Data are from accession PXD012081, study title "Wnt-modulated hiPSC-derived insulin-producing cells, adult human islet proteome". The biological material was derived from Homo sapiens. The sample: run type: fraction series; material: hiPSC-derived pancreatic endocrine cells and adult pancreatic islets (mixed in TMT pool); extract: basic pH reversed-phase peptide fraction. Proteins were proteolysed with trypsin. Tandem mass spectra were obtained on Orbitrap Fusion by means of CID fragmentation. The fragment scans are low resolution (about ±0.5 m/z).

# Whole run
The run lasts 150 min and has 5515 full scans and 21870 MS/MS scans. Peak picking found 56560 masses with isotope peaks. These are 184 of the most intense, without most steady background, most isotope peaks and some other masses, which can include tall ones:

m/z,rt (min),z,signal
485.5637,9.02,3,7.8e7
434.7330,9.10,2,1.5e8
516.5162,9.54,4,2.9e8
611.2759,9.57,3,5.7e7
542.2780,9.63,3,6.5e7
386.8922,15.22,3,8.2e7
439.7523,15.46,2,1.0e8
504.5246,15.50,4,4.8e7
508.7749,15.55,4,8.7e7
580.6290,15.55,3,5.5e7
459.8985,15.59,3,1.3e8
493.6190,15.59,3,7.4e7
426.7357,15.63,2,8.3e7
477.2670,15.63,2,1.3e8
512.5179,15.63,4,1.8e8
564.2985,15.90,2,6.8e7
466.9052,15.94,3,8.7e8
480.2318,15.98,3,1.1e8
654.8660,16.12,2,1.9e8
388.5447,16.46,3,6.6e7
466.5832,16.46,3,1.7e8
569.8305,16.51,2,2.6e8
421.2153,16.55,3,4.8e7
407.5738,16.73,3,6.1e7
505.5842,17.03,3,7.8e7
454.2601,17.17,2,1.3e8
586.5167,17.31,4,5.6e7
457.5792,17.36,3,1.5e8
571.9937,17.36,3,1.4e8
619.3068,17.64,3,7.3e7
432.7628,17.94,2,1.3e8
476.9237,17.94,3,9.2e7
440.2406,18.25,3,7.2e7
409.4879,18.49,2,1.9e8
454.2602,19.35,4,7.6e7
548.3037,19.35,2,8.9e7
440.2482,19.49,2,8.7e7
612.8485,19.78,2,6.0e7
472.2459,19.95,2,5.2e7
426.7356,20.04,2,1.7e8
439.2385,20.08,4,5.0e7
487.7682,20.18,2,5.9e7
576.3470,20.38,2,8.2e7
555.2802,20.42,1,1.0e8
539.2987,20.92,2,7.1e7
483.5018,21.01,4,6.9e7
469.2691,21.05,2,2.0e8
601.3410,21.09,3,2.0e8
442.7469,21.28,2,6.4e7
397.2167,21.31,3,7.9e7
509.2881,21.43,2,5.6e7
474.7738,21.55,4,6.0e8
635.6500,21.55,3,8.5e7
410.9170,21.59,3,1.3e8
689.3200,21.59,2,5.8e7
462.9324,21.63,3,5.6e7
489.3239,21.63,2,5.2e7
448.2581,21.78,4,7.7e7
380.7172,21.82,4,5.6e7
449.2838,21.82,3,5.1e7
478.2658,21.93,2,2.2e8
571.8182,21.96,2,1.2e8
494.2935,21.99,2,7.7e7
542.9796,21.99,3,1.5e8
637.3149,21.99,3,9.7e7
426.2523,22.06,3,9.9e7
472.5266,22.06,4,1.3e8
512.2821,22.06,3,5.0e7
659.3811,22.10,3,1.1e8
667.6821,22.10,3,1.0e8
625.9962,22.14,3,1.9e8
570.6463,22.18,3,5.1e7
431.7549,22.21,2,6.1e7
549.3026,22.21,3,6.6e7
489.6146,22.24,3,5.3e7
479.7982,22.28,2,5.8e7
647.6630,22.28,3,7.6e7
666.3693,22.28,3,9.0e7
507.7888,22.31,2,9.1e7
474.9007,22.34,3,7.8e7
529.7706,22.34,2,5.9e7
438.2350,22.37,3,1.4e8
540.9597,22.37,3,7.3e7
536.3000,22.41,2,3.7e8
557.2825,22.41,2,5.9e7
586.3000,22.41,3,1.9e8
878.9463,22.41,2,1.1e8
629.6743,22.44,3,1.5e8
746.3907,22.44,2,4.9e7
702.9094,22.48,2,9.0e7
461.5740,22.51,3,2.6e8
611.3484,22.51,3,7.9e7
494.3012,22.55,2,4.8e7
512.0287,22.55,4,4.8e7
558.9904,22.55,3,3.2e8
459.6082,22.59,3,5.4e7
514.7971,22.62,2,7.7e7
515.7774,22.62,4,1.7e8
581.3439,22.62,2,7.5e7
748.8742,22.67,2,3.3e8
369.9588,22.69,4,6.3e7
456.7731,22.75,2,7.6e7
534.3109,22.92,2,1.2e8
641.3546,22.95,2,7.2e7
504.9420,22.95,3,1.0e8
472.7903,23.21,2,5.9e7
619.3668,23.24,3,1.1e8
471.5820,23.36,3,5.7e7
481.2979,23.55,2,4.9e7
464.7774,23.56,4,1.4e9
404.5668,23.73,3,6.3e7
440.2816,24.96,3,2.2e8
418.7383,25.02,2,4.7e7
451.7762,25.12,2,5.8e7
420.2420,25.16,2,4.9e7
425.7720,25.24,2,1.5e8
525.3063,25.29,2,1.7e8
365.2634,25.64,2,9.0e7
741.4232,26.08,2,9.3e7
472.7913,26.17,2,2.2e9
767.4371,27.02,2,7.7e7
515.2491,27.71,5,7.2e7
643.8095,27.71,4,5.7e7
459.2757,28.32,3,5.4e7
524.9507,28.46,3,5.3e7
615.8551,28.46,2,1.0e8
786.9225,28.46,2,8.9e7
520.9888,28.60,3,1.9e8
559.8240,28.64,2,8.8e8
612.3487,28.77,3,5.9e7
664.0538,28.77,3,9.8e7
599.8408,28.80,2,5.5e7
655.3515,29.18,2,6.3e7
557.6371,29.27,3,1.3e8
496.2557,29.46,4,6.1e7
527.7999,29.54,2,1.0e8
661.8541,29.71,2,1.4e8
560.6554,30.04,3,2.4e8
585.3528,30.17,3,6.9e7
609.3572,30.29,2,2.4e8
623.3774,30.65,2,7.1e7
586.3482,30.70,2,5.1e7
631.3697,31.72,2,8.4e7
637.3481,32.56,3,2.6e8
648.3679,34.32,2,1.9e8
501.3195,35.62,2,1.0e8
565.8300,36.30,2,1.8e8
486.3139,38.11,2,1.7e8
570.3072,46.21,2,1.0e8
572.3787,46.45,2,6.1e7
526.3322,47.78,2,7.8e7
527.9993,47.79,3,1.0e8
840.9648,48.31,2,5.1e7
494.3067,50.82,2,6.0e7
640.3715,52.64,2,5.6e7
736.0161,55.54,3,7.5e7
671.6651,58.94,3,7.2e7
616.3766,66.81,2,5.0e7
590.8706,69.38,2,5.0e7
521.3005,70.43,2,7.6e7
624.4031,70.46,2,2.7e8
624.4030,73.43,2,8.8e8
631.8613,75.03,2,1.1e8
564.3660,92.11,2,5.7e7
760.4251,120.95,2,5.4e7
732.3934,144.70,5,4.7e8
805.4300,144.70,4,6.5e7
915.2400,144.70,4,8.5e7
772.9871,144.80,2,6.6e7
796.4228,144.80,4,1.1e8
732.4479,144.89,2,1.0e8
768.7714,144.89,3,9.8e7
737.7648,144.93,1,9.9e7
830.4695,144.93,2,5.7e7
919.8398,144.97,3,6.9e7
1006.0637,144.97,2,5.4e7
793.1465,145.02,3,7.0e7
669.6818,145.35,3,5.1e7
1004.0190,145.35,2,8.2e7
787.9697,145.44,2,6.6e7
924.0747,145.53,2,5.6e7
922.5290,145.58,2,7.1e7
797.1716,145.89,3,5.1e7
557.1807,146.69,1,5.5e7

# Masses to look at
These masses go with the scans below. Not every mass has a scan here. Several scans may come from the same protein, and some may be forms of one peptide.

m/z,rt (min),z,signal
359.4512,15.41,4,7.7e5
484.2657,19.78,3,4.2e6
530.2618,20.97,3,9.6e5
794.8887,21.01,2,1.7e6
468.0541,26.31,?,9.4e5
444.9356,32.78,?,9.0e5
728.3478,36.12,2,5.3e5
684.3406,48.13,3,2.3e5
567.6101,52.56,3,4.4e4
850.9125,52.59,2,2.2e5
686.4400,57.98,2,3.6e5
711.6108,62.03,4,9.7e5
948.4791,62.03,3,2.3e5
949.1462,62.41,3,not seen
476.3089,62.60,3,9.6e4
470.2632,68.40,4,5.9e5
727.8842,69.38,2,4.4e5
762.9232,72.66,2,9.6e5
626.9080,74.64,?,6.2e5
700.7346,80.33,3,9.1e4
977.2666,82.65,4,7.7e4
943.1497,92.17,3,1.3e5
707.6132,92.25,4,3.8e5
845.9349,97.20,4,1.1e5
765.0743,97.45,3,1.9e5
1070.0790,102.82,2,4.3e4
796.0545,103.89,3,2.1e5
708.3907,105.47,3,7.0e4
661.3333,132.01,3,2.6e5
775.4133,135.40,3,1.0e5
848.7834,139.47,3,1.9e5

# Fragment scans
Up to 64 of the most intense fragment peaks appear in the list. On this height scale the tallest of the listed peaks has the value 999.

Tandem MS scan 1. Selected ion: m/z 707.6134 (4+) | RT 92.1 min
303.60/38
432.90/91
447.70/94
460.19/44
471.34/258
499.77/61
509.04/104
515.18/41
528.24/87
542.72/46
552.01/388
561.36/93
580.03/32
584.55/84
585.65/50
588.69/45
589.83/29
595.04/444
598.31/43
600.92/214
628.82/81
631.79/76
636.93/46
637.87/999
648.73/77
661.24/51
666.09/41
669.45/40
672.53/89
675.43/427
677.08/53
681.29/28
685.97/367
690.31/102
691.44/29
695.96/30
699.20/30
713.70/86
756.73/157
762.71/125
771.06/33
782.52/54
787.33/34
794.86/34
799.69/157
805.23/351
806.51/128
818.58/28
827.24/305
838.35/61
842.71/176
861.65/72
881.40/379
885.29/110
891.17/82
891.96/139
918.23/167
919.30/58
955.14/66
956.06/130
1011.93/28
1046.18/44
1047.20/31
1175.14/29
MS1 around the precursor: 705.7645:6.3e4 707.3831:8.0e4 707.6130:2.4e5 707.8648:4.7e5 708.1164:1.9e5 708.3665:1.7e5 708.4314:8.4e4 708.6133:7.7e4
Match: [TMT6plex]-K[TMT6plex]MQAHIQDLEEQLDEEEGAR
Chance of being right: 99%
Protein: Myosin-10 (MYH10, P35580)
Peak labels: 561.36 = y5 | 690.31 = y6 | 805.23 = y7 | 918.23 = y8 | 956.06 = y16^2 | 637.87 = y16^3 | 528.24 = b5^2 | 584.55 = b6^2 | 762.71 = b9^2 | 827.24 = b10^2 | 552.01 = b10^3 | 891.96 = b11^2 | 595.04 = b11^3 | 1011.93 = b13^2 | 675.43 = b13^3 | 713.70 = b14^3 | 756.73 = b15^3 | 799.69 = b16^3 | 842.71 = b17^3 | 885.29 = b19^3 | 787.33 = y7-18 | 691.44 = y6 M+1 | 919.30 = y8 M+1

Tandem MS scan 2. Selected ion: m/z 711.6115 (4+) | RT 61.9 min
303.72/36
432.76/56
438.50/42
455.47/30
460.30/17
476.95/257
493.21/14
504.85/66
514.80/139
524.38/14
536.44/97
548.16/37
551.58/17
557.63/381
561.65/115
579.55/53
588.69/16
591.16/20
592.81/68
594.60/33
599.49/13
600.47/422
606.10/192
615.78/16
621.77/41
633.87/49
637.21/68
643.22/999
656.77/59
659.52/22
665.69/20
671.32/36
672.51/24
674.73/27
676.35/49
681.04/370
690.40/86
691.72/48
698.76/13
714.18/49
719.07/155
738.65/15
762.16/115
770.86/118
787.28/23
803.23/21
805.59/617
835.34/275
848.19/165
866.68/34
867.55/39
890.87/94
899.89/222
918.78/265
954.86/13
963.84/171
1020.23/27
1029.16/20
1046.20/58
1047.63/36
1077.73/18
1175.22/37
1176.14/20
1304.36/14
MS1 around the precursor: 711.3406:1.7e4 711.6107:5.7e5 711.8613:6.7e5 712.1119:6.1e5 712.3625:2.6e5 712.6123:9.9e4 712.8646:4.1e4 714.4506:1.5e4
Relative to scan 1, this peptide measures about 15.99 Da heavier. Recurring here: scan 1's y5, y6 and y7. Shifted by that mass, divided by the ion's charge: scan 1's b6^2 to 592.81, b9^2 to 770.86, b10^2 to 835.34, b11^2 to 899.89, b11^3 to 600.47.
Match: [TMT6plex]-K[TMT6plex]M[Oxidation]QAHIQDLEEQLDEEEGAR
Chance of being right: 99%
Protein: Myosin-10 (MYH10, P35580)
Peak labels: 561.65 = y5 | 690.40 = y6 | 805.59 = y7 | 918.78 = y8 | 592.81 = b6^2 | 656.77 = b7^2 | 714.18 = b8^2 | 770.86 = b9^2 | 835.34 = b10^2 | 899.89 = b11^2 | 600.47 = b11^3 | 963.84 = b12^2 | 1020.23 = b13^2 | 719.07 = b14^3 | 762.16 = b15^3 | 848.19 = b17^3 | 579.55 = y10-18^2 | 890.87 = b11-18^2 or b19^3

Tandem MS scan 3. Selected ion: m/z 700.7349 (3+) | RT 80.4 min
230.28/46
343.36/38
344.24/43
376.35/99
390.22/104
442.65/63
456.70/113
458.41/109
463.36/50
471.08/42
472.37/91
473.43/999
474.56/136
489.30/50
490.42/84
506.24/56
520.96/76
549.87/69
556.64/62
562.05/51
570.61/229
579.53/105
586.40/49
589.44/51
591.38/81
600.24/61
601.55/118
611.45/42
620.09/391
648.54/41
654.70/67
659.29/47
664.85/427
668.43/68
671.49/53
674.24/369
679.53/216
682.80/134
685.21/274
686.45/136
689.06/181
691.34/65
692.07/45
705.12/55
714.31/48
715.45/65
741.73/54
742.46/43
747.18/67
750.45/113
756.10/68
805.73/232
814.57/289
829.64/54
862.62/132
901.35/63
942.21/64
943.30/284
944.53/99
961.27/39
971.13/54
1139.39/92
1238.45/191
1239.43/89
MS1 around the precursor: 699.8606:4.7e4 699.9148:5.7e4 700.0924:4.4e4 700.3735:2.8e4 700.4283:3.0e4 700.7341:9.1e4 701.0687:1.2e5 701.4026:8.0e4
Match: [TMT6plex]-VLTQASNPVVC[Carbamidomethyl]TQPK[TMT6plex]
Chance of being right: 99%
Protein: Transmembrane protease serine 2 (TMPRSS2, O15393)
Peak labels: 376.35 = y1 | 473.43 = y2 | 601.55 = y3 | 862.62 = y5 | 579.53 = y8^2 | 715.45 = y11^2 | 671.49 = b4 | 742.46 = b5 | 829.64 = b6 | 472.37 = b7^2 | 520.96 = b8^2 | 620.09 = b10^2 | 750.45 = b12^2 | 814.57 = b13^2 | 463.36 = b7-18^2 | 805.73 = b13-18^2 | 570.61 = b9^2 or y8-18^2 | 474.56 = y2 M+1

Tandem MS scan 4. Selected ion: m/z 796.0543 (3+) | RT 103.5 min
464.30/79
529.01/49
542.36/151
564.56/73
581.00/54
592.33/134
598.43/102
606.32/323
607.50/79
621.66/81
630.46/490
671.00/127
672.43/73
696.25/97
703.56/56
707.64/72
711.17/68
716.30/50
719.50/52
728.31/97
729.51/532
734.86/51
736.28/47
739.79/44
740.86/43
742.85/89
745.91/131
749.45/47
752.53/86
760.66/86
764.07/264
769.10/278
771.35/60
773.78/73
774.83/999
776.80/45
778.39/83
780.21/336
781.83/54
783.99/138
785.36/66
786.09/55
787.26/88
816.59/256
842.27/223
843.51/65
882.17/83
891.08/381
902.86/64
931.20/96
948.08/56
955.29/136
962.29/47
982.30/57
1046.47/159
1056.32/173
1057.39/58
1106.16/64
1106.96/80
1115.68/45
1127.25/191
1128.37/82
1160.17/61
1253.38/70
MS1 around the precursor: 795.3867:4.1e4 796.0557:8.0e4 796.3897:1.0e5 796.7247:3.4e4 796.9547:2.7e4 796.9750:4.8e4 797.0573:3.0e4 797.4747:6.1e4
Match: [TMT6plex]-NM[Oxidation]DPLN[Deamidated]DNVATLLHQSSDR
Chance of being right: 95%
Protein: Myosin-10 (MYH10, P35580)
Peak labels: 464.30 = y4 | 592.33 = y5 | 729.51 = y6 | 842.27 = y7 | 955.29 = y8 | 1056.32 = y9 | 529.01 = y9^2 | 671.00 = y12^2 | 728.31 = y13^2 | 786.09 = y14^2 | 891.08 = y16^2 | 606.32 = b3 | 816.59 = b5 | 931.20 = b6 | 1046.47 = b7 | 630.46 = b9^2 | 716.30 = b11^2 | 711.17 = y6-18 | 764.07 = b12-18^2 | 607.50 = b3 M+1 | 1057.39 = y9 M+1

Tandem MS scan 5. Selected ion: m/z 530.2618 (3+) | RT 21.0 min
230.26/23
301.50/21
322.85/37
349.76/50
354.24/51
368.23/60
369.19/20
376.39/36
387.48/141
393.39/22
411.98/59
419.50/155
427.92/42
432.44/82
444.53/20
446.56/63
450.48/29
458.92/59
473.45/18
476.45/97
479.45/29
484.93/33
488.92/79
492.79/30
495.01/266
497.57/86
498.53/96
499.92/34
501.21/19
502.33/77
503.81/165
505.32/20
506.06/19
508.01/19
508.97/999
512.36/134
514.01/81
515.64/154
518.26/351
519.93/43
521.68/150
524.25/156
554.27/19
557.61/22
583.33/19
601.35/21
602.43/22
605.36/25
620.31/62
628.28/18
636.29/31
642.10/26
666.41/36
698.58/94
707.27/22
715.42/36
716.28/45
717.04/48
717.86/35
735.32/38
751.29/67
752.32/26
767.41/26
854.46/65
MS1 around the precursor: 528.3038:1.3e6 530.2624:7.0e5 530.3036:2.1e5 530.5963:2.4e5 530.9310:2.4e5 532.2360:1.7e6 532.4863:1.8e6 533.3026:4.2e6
Match: [TMT6plex]-VM[Oxidation]C[Carbamidomethyl]VSM[Oxidation]GSTTVR
Chance of being right: 90%
Protein: Receptor-type tyrosine-protein phosphatase F (PTPRF, P10586)
Peak labels: 620.31 = y6 | 767.41 = y7 | 854.46 = y8 | 427.92 = y8^2 | 636.29 = b3 | 735.32 = b4 | 514.01 = b7^2 | 476.45 = y4 or b2

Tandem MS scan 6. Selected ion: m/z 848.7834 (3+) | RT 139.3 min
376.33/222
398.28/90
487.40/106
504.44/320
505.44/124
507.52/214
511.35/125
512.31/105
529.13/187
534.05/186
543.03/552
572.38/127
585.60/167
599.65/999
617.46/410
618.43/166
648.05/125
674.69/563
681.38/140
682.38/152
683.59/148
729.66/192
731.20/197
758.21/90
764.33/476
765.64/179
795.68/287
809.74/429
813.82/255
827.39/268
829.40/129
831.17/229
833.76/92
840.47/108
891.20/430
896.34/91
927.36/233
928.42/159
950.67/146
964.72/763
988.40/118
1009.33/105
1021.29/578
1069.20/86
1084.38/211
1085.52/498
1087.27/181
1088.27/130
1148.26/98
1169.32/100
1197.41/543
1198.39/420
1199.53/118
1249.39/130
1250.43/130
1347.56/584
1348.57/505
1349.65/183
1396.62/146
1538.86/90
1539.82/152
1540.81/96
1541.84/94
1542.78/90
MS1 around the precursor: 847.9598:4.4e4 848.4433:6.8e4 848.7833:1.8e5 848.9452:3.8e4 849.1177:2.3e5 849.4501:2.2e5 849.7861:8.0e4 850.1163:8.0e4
Match: [TMT6plex]-RADGEAPSALPYC[Carbamidomethyl]YFLQK[TMT6plex]
Chance of being right: 99%
Protein: Isoform 2 of Elongation factor 1-delta (EEF1D, P29692-2)
Peak labels: 376.33 = y1 | 504.44 = y2 | 617.46 = y3 | 764.33 = y4 | 927.36 = y5 | 1087.27 = y6 | 1250.43 = y7 | 1347.56 = y8 | 731.20 = y9^2 | 572.38 = b3 | 758.21 = b5 | 829.40 = b6 | 1084.38 = b9 | 543.03 = b9^2 | 1197.41 = b10 | 599.65 = b10^2 | 648.05 = b11^2 | 729.66 = b12^2 | 891.20 = b14^2 | 964.72 = b15^2 | 1021.29 = b16^2 | 1085.52 = b17^2 | 809.74 = y11^2 or b13^2 | 505.44 = y2 M+1 | 618.43 = y3 M+1 | 928.42 = y5 M+1 | 1088.27 = y6 M+1 | 1198.39 = b10 M+1 | 1348.57 = y8 M+1

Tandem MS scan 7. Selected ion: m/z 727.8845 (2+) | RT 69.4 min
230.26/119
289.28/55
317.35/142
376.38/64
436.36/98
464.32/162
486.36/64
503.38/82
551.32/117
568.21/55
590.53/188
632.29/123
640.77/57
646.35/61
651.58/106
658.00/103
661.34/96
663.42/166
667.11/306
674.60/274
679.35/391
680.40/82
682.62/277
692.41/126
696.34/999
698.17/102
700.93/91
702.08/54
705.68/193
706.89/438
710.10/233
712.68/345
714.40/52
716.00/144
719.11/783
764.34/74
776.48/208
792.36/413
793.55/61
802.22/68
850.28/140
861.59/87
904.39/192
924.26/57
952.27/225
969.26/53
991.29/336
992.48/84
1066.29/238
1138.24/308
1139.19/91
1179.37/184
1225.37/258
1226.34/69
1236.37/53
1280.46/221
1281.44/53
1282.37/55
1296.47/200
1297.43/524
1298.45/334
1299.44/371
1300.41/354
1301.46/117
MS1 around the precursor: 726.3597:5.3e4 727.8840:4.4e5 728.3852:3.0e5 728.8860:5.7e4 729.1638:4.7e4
Match: [TMT6plex]-SFSQLC[Carbamidomethyl]NLTR
Chance of being right: 99%
Protein: Zinc finger protein 189 (ZNF189, O75820)
Peak labels: 776.48 = y6 | 904.39 = y7 | 991.29 = y8 | 1138.24 = y9 | 464.32 = b2 | 551.32 = b3 | 679.35 = b4 | 792.36 = b5 | 952.27 = b6 | 1066.29 = b7 | 1179.37 = b8 | 1280.46 = b9 | 661.34 = b4-18 | 289.28 = a1 | 764.34 = a5 | 924.26 = a6 | 719.11 = precursor-18^2 | 680.40 = b4 M+1 | 793.55 = b5 M+1 | 992.48 = y8 M+1 | 1139.19 = y9 M+1 | 1281.44 = b9 M+1

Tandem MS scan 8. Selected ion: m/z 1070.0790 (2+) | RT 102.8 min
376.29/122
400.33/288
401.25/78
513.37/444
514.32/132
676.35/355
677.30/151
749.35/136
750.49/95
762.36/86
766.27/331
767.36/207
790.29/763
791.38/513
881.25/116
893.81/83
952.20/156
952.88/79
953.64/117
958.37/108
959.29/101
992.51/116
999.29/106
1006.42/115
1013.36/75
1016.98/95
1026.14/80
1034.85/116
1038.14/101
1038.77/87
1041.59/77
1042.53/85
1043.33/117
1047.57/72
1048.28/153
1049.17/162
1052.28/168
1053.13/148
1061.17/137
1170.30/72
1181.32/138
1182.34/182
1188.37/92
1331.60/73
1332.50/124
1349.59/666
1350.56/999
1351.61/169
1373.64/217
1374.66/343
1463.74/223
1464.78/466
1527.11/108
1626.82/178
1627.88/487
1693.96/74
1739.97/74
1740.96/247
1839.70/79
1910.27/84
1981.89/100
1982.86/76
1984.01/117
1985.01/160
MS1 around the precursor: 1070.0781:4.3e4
Match: [TMT6plex]-AVIYNPATQADW[Dioxidation]TAK[TMT6plex]
Chance of being right: 85%
Other possibilities: anything else, 15%
Protein: Myosin-10 (MYH10, P35580)
Peak labels: 376.29 = y1 | 766.27 = y4 | 881.25 = y5 | 952.20 = y6 | 1181.32 = y8 | 1349.59 = y10 | 1463.74 = y11 | 1626.82 = y12 | 1739.97 = y13 | 400.33 = b2 | 513.37 = b3 | 676.35 = b4 | 790.29 = b5 | 958.37 = b7 | 1373.64 = b11 | 749.35 = y4-17 | 1331.60 = y10-18 | 1332.50 = y10-17 | 1041.59 = b8-18 | 1042.53 = b8-17 | 762.36 = a5 | 1061.17 = precursor-18^2 | 401.25 = b2 M+1 | 514.32 = b3 M+1 | 677.30 = b4 M+1 | 767.36 = y4 M+1

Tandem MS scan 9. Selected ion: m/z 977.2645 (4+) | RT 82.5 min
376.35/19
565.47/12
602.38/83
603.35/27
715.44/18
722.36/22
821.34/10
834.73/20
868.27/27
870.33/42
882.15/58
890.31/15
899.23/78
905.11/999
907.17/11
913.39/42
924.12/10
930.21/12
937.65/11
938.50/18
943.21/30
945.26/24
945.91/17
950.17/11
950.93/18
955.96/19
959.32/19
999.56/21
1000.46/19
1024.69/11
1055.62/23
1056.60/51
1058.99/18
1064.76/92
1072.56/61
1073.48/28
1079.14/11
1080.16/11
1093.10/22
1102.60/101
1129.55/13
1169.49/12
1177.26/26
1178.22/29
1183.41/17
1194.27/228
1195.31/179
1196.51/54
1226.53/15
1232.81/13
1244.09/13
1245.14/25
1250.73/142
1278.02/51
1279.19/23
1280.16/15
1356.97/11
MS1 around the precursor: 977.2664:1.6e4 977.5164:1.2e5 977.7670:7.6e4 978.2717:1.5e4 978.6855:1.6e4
Match: [TMT6plex]-EANNYEEDPNK[TMT6plex]PTSWTENQAGK[TMT6plex]IPEK[TMT6plex]
Chance of being right: 99%
Protein: Secretogranin-3 (SCG3, Q8WXD2)
Peak labels: 602.38 = y3 | 1250.73 = y16^2 | 905.11 = y18^3 | 943.21 = y19^3 | 1194.27 = b8 | 882.15 = b11^2 | 1064.76 = b22^3 | 1102.60 = b23^3 | 1055.62 = y5-17 | 603.35 = y3 M+1 | 1195.31 = b8 M+1

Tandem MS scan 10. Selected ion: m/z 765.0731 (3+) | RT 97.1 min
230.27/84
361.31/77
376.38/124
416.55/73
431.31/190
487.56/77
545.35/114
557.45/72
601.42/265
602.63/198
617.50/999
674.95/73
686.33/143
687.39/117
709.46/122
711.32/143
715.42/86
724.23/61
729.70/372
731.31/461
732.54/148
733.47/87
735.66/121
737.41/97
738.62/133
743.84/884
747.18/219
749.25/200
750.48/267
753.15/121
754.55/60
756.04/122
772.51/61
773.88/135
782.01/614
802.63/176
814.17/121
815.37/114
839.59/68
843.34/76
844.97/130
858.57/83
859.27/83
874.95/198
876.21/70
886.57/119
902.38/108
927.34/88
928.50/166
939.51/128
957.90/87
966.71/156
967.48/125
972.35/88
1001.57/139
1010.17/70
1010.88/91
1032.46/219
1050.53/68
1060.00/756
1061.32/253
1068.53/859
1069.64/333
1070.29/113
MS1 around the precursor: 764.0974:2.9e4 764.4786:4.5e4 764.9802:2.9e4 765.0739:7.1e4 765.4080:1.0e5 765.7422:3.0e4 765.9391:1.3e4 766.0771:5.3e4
Match: [TMT6plex]-WEADTLDK[TMT6plex]EGLSESVR
Chance of being right: 99%
Protein: Serine/threonine-protein kinase ULK3 (ULK3, Q6PHR2)
Peak labels: 361.31 = y3 | 876.21 = y8 | 617.50 = y9^2 | 674.95 = y10^2 | 782.01 = y12^2 | 839.59 = y13^2 | 874.95 = y14^2 | 939.51 = y15^2 | 545.35 = b2 | 709.46 = b8^2 | 773.88 = b9^2 | 802.63 = b10^2 | 902.38 = b12^2 | 1010.88 = b14^2 | 1060.00 = b15^2 | 1001.57 = b14-18^2 | 731.31 = b4 or y11^2

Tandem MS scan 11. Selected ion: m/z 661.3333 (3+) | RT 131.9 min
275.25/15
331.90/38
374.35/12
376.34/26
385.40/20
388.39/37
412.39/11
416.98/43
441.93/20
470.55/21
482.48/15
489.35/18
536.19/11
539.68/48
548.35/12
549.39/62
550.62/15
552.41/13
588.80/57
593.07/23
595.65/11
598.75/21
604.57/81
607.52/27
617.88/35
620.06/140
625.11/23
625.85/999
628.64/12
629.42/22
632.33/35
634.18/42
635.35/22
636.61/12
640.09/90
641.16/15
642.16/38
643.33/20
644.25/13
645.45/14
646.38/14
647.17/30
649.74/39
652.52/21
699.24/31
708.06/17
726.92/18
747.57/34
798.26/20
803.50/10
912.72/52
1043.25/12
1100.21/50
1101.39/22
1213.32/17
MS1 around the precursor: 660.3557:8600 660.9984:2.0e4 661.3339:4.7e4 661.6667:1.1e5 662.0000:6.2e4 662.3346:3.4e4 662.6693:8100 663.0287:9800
Match: [TMT6plex]-LC[Carbamidomethyl]H[Oxidation]LLGMNVM[Oxidation]EFTR
Chance of being right: 35%
Other possibilities: anything else, 65%
Protein: Myosin-10 (MYH10, P35580), if the peptide is right
Peak labels: 699.24 = y5 | 798.26 = y6 | 607.52 = y10^2 | 385.40 = b4^2 | 441.93 = b5^2 | 593.07 = b8^2

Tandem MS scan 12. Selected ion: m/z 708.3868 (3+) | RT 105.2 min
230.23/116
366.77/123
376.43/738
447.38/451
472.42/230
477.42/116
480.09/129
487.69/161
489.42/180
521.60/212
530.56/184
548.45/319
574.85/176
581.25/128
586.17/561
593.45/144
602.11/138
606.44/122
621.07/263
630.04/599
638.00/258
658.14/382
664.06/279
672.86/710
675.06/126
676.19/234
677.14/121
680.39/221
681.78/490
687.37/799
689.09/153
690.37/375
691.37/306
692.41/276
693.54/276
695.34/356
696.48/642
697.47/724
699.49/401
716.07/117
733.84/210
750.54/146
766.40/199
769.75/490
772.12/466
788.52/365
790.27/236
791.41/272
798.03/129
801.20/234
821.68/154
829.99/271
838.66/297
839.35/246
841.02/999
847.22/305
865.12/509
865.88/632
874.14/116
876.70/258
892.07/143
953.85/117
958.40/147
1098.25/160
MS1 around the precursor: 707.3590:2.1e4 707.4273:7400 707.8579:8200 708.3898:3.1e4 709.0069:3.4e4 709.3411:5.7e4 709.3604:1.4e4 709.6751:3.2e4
Match: [TMT6plex]-AVIYNPATQADW[Oxidation]TAK[TMT6plex]
Chance of being right: 90%
Protein: Myosin-10 (MYH10, P35580)
Peak labels: 376.43 = y1 | 447.38 = y2 | 548.45 = y3 | 750.54 = y4 | 480.09 = b7^2 | 530.56 = b8^2 | 630.04 = b10^2 | 687.37 = b11^2 | 788.52 = b12^2 | 839.35 = b13^2 | 521.60 = b8-18^2 | 621.07 = b10-18^2 | 829.99 = b13-18^2

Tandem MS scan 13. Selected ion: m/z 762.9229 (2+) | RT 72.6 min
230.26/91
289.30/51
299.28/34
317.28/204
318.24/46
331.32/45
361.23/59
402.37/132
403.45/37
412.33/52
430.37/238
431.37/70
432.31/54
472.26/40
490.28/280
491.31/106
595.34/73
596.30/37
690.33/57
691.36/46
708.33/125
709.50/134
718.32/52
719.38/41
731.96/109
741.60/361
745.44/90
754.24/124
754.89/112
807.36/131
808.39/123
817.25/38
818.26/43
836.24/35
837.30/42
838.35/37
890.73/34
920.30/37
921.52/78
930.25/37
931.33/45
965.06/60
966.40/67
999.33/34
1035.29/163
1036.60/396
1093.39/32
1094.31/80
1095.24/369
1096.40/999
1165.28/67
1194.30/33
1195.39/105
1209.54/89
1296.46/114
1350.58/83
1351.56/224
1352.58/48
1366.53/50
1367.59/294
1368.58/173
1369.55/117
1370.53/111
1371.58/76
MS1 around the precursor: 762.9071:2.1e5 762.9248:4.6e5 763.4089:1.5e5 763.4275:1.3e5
Match: [TMT6plex]-FLLSGAM[Oxidation]AGAVSR
Chance of being right: 55%
Other possibilities: anything else, 45%
Protein: Mitochondrial carrier protein SCaMC-3L (SLC25A41, Q8N5S1), if the peptide is right
Peak labels: 361.23 = y3 | 1035.29 = y11 | 490.28 = b2 | 1036.60 = b8 | 1093.39 = b9 | 1350.58 = b12 | 817.25 = y9-18 | 754.89 = precursor-17^2 | 491.31 = b2 M+1

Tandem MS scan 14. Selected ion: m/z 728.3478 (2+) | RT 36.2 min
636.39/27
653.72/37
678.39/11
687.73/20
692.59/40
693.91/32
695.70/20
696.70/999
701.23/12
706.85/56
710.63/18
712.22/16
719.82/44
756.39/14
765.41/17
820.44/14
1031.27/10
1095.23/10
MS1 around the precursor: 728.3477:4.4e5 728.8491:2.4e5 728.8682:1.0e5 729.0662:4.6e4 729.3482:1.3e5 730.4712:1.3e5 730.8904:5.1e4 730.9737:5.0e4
Match: [TMT6plex]-GQM[Oxidation]EEQFWR
Chance of being right: 90%
Protein: WD repeat and HMG-box DNA-binding protein 1 (WDHD1, O75717)
Peak labels: 636.39 = y4 | 820.44 = b5

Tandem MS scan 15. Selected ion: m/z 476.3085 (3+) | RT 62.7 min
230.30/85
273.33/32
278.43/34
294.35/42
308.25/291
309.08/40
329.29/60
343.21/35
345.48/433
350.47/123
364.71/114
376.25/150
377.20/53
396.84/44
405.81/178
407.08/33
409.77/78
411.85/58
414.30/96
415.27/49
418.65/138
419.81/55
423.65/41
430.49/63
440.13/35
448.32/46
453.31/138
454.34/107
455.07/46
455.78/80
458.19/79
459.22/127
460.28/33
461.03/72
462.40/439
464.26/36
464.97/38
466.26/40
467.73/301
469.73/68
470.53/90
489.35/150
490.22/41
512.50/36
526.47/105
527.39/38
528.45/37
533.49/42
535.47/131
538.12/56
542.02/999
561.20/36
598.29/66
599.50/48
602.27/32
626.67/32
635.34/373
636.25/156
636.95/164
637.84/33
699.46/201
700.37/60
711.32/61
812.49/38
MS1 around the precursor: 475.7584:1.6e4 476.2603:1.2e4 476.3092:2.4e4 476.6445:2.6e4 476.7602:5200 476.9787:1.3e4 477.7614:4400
Match: [TMT6plex]-DNRIPLLK[TMT6plex]
Chance of being right: 99%
Protein: Lysophospholipase D GDPD1 (GDPD1, Q8N9F7)
Peak labels: 376.25 = y1 | 489.35 = y2 | 699.46 = y4 | 350.47 = y4^2 | 812.49 = y5 | 542.02 = y7^2 | 459.22 = b2 | 230.30 = b2^2 | 308.25 = b3^2 | 364.71 = b4^2 | 469.73 = b6^2 | 526.47 = b7^2 | 598.29 = b3-17 | 470.53 = precursor-18^3 | 377.20 = y1 M+1 | 460.28 = b2 M+1 | 490.22 = y2 M+1 | 700.37 = y4 M+1

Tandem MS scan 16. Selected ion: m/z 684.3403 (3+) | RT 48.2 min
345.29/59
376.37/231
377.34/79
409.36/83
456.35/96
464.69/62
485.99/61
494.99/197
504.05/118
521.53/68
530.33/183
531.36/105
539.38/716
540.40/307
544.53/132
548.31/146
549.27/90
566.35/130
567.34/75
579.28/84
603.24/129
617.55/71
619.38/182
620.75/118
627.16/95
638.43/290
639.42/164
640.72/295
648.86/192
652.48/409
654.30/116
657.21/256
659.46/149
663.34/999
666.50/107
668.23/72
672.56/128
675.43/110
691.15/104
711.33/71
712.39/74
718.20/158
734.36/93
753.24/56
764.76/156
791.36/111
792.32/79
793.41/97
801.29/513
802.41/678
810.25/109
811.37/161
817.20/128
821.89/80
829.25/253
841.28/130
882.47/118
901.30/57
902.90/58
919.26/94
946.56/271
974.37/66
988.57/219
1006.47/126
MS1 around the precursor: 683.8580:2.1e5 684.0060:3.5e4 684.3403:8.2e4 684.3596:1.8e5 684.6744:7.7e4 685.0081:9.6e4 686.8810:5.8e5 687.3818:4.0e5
Match: [TMT6plex]-ILYN[Deamidated]GQSVEVDGHSM[Oxidation]R
Chance of being right: 98%
Protein: Receptor-type tyrosine-protein phosphatase F (PTPRF, P10586)
Peak labels: 603.24 = y5 | 718.20 = y6 | 817.20 = y7 | 946.56 = y8 | 659.46 = y12^2 | 456.35 = b2 | 619.38 = b3 | 734.36 = b4 | 791.36 = b5 | 1006.47 = b7 | 753.24 = b12^2 | 821.89 = b13^2 | 464.69 = y8-18^2 | 988.57 = b7-18 | 409.36 = y3 or y7^2

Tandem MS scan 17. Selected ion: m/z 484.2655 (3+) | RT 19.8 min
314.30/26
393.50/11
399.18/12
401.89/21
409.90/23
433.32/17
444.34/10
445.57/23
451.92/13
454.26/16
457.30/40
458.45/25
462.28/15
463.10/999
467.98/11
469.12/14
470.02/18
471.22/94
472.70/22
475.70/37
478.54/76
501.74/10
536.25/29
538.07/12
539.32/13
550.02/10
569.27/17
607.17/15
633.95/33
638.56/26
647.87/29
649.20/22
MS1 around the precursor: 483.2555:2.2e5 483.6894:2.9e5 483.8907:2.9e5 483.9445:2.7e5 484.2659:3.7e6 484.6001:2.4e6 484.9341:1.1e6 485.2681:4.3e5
Match: [TMT6plex]-RAVVM[Oxidation]ISC[Carbamidomethyl]NR
Chance of being right: 90%
Protein: Cation-dependent mannose-6-phosphate receptor (M6PR, P20645)
Peak labels: 536.25 = y4 | 649.20 = y5 | 457.30 = b2 | 401.89 = b5^2

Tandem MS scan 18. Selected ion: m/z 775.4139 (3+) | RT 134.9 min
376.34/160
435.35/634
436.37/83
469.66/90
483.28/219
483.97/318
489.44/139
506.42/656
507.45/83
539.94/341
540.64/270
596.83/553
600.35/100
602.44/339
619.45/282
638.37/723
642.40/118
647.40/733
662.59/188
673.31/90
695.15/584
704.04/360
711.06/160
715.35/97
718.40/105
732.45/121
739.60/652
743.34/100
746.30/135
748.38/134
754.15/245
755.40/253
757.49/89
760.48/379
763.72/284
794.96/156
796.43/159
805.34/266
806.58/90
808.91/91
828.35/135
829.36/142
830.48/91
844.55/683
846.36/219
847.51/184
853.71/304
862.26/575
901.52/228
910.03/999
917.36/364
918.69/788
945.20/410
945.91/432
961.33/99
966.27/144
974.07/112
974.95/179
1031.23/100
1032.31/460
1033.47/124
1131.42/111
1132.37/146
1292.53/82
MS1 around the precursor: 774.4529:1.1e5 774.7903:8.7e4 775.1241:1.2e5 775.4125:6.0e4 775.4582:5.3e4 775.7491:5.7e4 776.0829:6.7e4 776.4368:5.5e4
Match: [TMT6plex]-QNVAIYNPSM[Oxidation]GVSVLAPYR
Chance of being right: 99%
Protein: Nectin-1 (NECTIN1, Q15223)
Peak labels: 435.35 = y3 | 506.42 = y4 | 619.45 = y5 | 718.40 = y6 | 704.04 = y13^2 | 642.40 = b4 | 755.40 = b5 | 918.69 = b6 | 711.06 = b11^2 | 760.48 = b12^2 | 853.71 = b14^2 | 910.03 = b15^2 | 945.91 = b16^2 | 794.96 = b13-18^2 | 844.55 = b14-18^2 | 436.37 = y3 M+1 | 507.45 = y4 M+1

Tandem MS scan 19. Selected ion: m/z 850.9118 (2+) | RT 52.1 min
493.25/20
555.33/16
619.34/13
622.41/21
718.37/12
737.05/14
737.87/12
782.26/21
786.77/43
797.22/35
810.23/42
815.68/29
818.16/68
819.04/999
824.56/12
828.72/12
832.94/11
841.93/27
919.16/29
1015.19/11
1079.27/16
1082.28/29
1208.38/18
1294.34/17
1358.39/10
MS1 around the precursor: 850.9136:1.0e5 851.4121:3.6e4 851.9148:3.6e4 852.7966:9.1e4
Match: [TMT6plex]-LM[Oxidation]EYPAEENGFR
Chance of being right: 90%
Protein: Autophagy protein 5 (ATG5, Q9H1Y0)
Peak labels: 493.25 = y4 | 919.16 = y8 | 1082.28 = y9 | 782.26 = b4 | 1208.38 = b8 | 841.93 = precursor-18^2

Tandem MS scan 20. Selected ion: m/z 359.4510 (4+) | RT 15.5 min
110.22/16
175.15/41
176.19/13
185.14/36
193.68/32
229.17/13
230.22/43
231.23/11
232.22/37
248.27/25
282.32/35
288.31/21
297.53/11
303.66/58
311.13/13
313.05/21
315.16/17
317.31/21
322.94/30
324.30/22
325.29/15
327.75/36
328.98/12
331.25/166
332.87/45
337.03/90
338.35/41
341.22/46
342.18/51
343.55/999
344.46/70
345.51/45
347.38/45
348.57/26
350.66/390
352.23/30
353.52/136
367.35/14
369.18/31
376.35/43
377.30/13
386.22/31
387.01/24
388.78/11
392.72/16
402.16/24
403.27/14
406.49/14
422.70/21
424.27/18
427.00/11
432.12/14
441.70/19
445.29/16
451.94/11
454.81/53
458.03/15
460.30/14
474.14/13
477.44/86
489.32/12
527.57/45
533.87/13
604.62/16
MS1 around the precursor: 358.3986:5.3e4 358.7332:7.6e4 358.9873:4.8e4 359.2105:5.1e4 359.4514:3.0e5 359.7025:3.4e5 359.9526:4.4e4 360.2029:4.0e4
Match: [TMT6plex]-SPLHM[Oxidation]AAIHGR
Chance of being right: 95%
Protein: Serine/threonine-protein phosphatase 6 regulatory ankyrin repeat subunit C (ANKRD52, Q8NB46)
Peak labels: 175.15 = y1 | 232.22 = y2 | 369.18 = y3 | 454.81 = y8^2 | 317.31 = b1 | 477.44 = b7^2

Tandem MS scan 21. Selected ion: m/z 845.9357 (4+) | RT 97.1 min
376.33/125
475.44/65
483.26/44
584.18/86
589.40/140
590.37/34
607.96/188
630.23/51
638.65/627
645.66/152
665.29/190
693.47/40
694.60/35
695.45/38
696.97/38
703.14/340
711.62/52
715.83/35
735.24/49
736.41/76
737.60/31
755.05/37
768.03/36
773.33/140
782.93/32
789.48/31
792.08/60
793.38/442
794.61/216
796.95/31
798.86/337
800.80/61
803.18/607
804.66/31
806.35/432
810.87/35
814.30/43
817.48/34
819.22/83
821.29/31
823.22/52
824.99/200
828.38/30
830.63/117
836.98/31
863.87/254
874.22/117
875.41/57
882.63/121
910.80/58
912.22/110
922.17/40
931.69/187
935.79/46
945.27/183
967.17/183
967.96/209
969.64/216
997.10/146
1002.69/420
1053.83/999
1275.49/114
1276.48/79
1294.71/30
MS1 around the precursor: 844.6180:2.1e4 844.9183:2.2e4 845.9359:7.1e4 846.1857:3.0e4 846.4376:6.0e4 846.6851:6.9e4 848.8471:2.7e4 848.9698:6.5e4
Match: no reliable match

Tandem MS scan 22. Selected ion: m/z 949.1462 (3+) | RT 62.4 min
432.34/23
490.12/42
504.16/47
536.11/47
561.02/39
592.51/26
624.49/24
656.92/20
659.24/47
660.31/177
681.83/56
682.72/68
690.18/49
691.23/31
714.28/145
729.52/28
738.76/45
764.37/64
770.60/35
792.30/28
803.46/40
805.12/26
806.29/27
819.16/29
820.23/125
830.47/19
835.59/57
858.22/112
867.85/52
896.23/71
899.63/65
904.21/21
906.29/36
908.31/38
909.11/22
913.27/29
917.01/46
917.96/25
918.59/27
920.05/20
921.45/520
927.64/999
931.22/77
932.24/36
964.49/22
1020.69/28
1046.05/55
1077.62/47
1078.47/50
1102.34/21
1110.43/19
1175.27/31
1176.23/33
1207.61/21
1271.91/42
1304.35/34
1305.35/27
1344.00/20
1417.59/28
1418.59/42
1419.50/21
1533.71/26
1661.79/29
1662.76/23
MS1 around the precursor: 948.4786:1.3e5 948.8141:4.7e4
Match: [TMT6plex]-K[TMT6plex]M[Oxidation]QAHIQ[Deamidated]DLEEQLDEEEGAR selected as M+1
Chance of being right: 65%
Other possibilities: [TMT6plex]-K[TMT6plex]M[Oxidation]Q[Deamidated]AHIQDLEEQLDEEEGAR selected as M+1, 15%; anything else, 20%
Protein: Myosin-10 (MYH10, P35580), if the peptide is right
Peak labels for the leading candidate: 432.34 = y4 | 690.18 = y6 | 918.59 = y8 | 1417.59 = y12 | 1661.79 = y14 | 714.28 = b8^2 | 835.59 = b10^2 | 1020.69 = b13^2 | 1271.91 = b17^2 | 1662.76 = y14 M+1

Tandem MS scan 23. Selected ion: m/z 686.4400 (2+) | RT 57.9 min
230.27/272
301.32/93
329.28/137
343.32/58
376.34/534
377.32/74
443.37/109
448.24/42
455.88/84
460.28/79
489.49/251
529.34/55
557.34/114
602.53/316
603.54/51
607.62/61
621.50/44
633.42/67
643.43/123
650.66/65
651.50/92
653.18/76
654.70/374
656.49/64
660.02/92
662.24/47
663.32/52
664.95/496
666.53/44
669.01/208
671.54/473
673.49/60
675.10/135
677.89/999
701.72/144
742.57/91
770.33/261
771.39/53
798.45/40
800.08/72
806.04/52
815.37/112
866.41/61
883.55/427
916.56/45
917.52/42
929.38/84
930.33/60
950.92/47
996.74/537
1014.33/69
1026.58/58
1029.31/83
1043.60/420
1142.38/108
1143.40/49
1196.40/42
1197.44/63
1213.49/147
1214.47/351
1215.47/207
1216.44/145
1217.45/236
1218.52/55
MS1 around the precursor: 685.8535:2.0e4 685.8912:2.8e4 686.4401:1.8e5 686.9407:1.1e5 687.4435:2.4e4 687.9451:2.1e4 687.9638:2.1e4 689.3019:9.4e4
Match: [TMT6plex]-VNNNVLIK[TMT6plex]
Chance of being right: 99%
Protein: Lysophospholipase D GDPD1 (GDPD1, Q8N9F7)
Peak labels: 376.34 = y1 | 489.49 = y2 | 602.53 = y3 | 701.72 = y4 | 815.37 = y5 | 1043.60 = y7 | 329.28 = b1 | 443.37 = b2 | 557.34 = b3 | 671.54 = b4 | 770.33 = b5 | 883.55 = b6 | 996.74 = b7 | 798.45 = y5-17 | 1026.58 = y7-17 | 866.41 = b6-17 | 301.32 = a1 | 529.34 = a3 | 643.43 = a4 | 742.57 = a5 | 677.89 = precursor-18^2 | 377.32 = y1 M+1 | 603.54 = y3 M+1 | 771.39 = b5 M+1

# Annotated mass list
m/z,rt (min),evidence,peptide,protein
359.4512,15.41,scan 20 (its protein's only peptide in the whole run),[TMT6plex]-SPLHM[Oxidation]AAIHGR,ANKRD52 (rests on one peptide)
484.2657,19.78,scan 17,[TMT6plex]-RAVVM[Oxidation]ISC[Carbamidomethyl]NR,M6PR
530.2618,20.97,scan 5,[TMT6plex]-VM[Oxidation]C[Carbamidomethyl]VSM[Oxidation]GSTTVR,PTPRF
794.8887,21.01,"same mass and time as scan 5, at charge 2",[TMT6plex]-VM[Oxidation]C[Carbamidomethyl]VSM[Oxidation]GSTTVR,PTPRF
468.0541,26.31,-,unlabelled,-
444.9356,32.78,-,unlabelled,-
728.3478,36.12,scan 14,[TMT6plex]-GQM[Oxidation]EEQFWR,WDHD1
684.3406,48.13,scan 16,[TMT6plex]-ILYN[Deamidated]GQSVEVDGHSM[Oxidation]R,PTPRF
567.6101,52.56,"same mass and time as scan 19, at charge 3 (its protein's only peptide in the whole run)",[TMT6plex]-LM[Oxidation]EYPAEENGFR,ATG5 (rests on one peptide)
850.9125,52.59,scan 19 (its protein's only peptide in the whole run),[TMT6plex]-LM[Oxidation]EYPAEENGFR,ATG5 (rests on one peptide)
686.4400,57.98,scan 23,[TMT6plex]-VNNNVLIK[TMT6plex],GDPD1
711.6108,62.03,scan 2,[TMT6plex]-K[TMT6plex]M[Oxidation]QAHIQDLEEQLDEEEGAR,MYH10
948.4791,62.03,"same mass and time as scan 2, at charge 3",[TMT6plex]-K[TMT6plex]M[Oxidation]QAHIQDLEEQLDEEEGAR,MYH10
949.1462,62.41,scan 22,[TMT6plex]-K[TMT6plex]M[Oxidation]QAHIQ[Deamidated]DLEEQLDEEEGAR selected as M+1 (uncertain),"MYH10, if the peptide is right"
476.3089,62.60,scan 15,[TMT6plex]-DNRIPLLK[TMT6plex],GDPD1
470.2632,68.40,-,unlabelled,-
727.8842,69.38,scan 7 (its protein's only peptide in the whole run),[TMT6plex]-SFSQLC[Carbamidomethyl]NLTR,ZNF189 (rests on one peptide)
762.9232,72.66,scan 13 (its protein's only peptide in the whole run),[TMT6plex]-FLLSGAM[Oxidation]AGAVSR (uncertain),"SLC25A41, if the peptide is right (rests on one peptide)"
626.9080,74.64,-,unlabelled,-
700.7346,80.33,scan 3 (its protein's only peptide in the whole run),[TMT6plex]-VLTQASNPVVC[Carbamidomethyl]TQPK[TMT6plex],TMPRSS2 (rests on one peptide)
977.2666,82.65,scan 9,[TMT6plex]-EANNYEEDPNK[TMT6plex]PTSWTENQAGK[TMT6plex]IPEK[TMT6plex],SCG3
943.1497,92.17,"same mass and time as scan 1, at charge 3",[TMT6plex]-K[TMT6plex]MQAHIQDLEEQLDEEEGAR,MYH10
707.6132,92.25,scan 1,[TMT6plex]-K[TMT6plex]MQAHIQDLEEQLDEEEGAR,MYH10
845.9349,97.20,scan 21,unlabelled,-
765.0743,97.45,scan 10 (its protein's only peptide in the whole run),[TMT6plex]-WEADTLDK[TMT6plex]EGLSESVR,ULK3 (rests on one peptide)
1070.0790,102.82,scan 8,[TMT6plex]-AVIYNPATQADW[Dioxidation]TAK[TMT6plex],MYH10
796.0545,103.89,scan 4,[TMT6plex]-NM[Oxidation]DPLN[Deamidated]DNVATLLHQSSDR,MYH10
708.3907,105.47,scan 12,[TMT6plex]-AVIYNPATQADW[Oxidation]TAK[TMT6plex],MYH10
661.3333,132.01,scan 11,[TMT6plex]-LC[Carbamidomethyl]H[Oxidation]LLGMNVM[Oxidation]EFTR (only a guess),"MYH10, if the peptide is right"
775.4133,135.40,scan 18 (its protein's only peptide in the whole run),[TMT6plex]-QNVAIYNPSM[Oxidation]GVSVLAPYR,NECTIN1 (rests on one peptide)
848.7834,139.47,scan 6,[TMT6plex]-RADGEAPSALPYC[Carbamidomethyl]YFLQK[TMT6plex],EEF1D

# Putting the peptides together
- Scans 1, 2, 4, 8 and 12: 3 peptides of Myosin-10 (MYH10, P35580). These scans cover residues 19-33, 595-613 and 947-966 of its 1976 residues. Scans 11 and 22 may belong here too.
- Scans 5 and 16: 2 peptides of Receptor-type tyrosine-protein phosphatase F (PTPRF, P10586). These scans cover residues 613-624 and 1046-1061 of its 1907 residues.
- Scans 15 and 23: 2 peptides of Lysophospholipase D GDPD1 (GDPD1, Q8N9F7). These scans cover residues 130-137 and 154-161 of its 314 residues.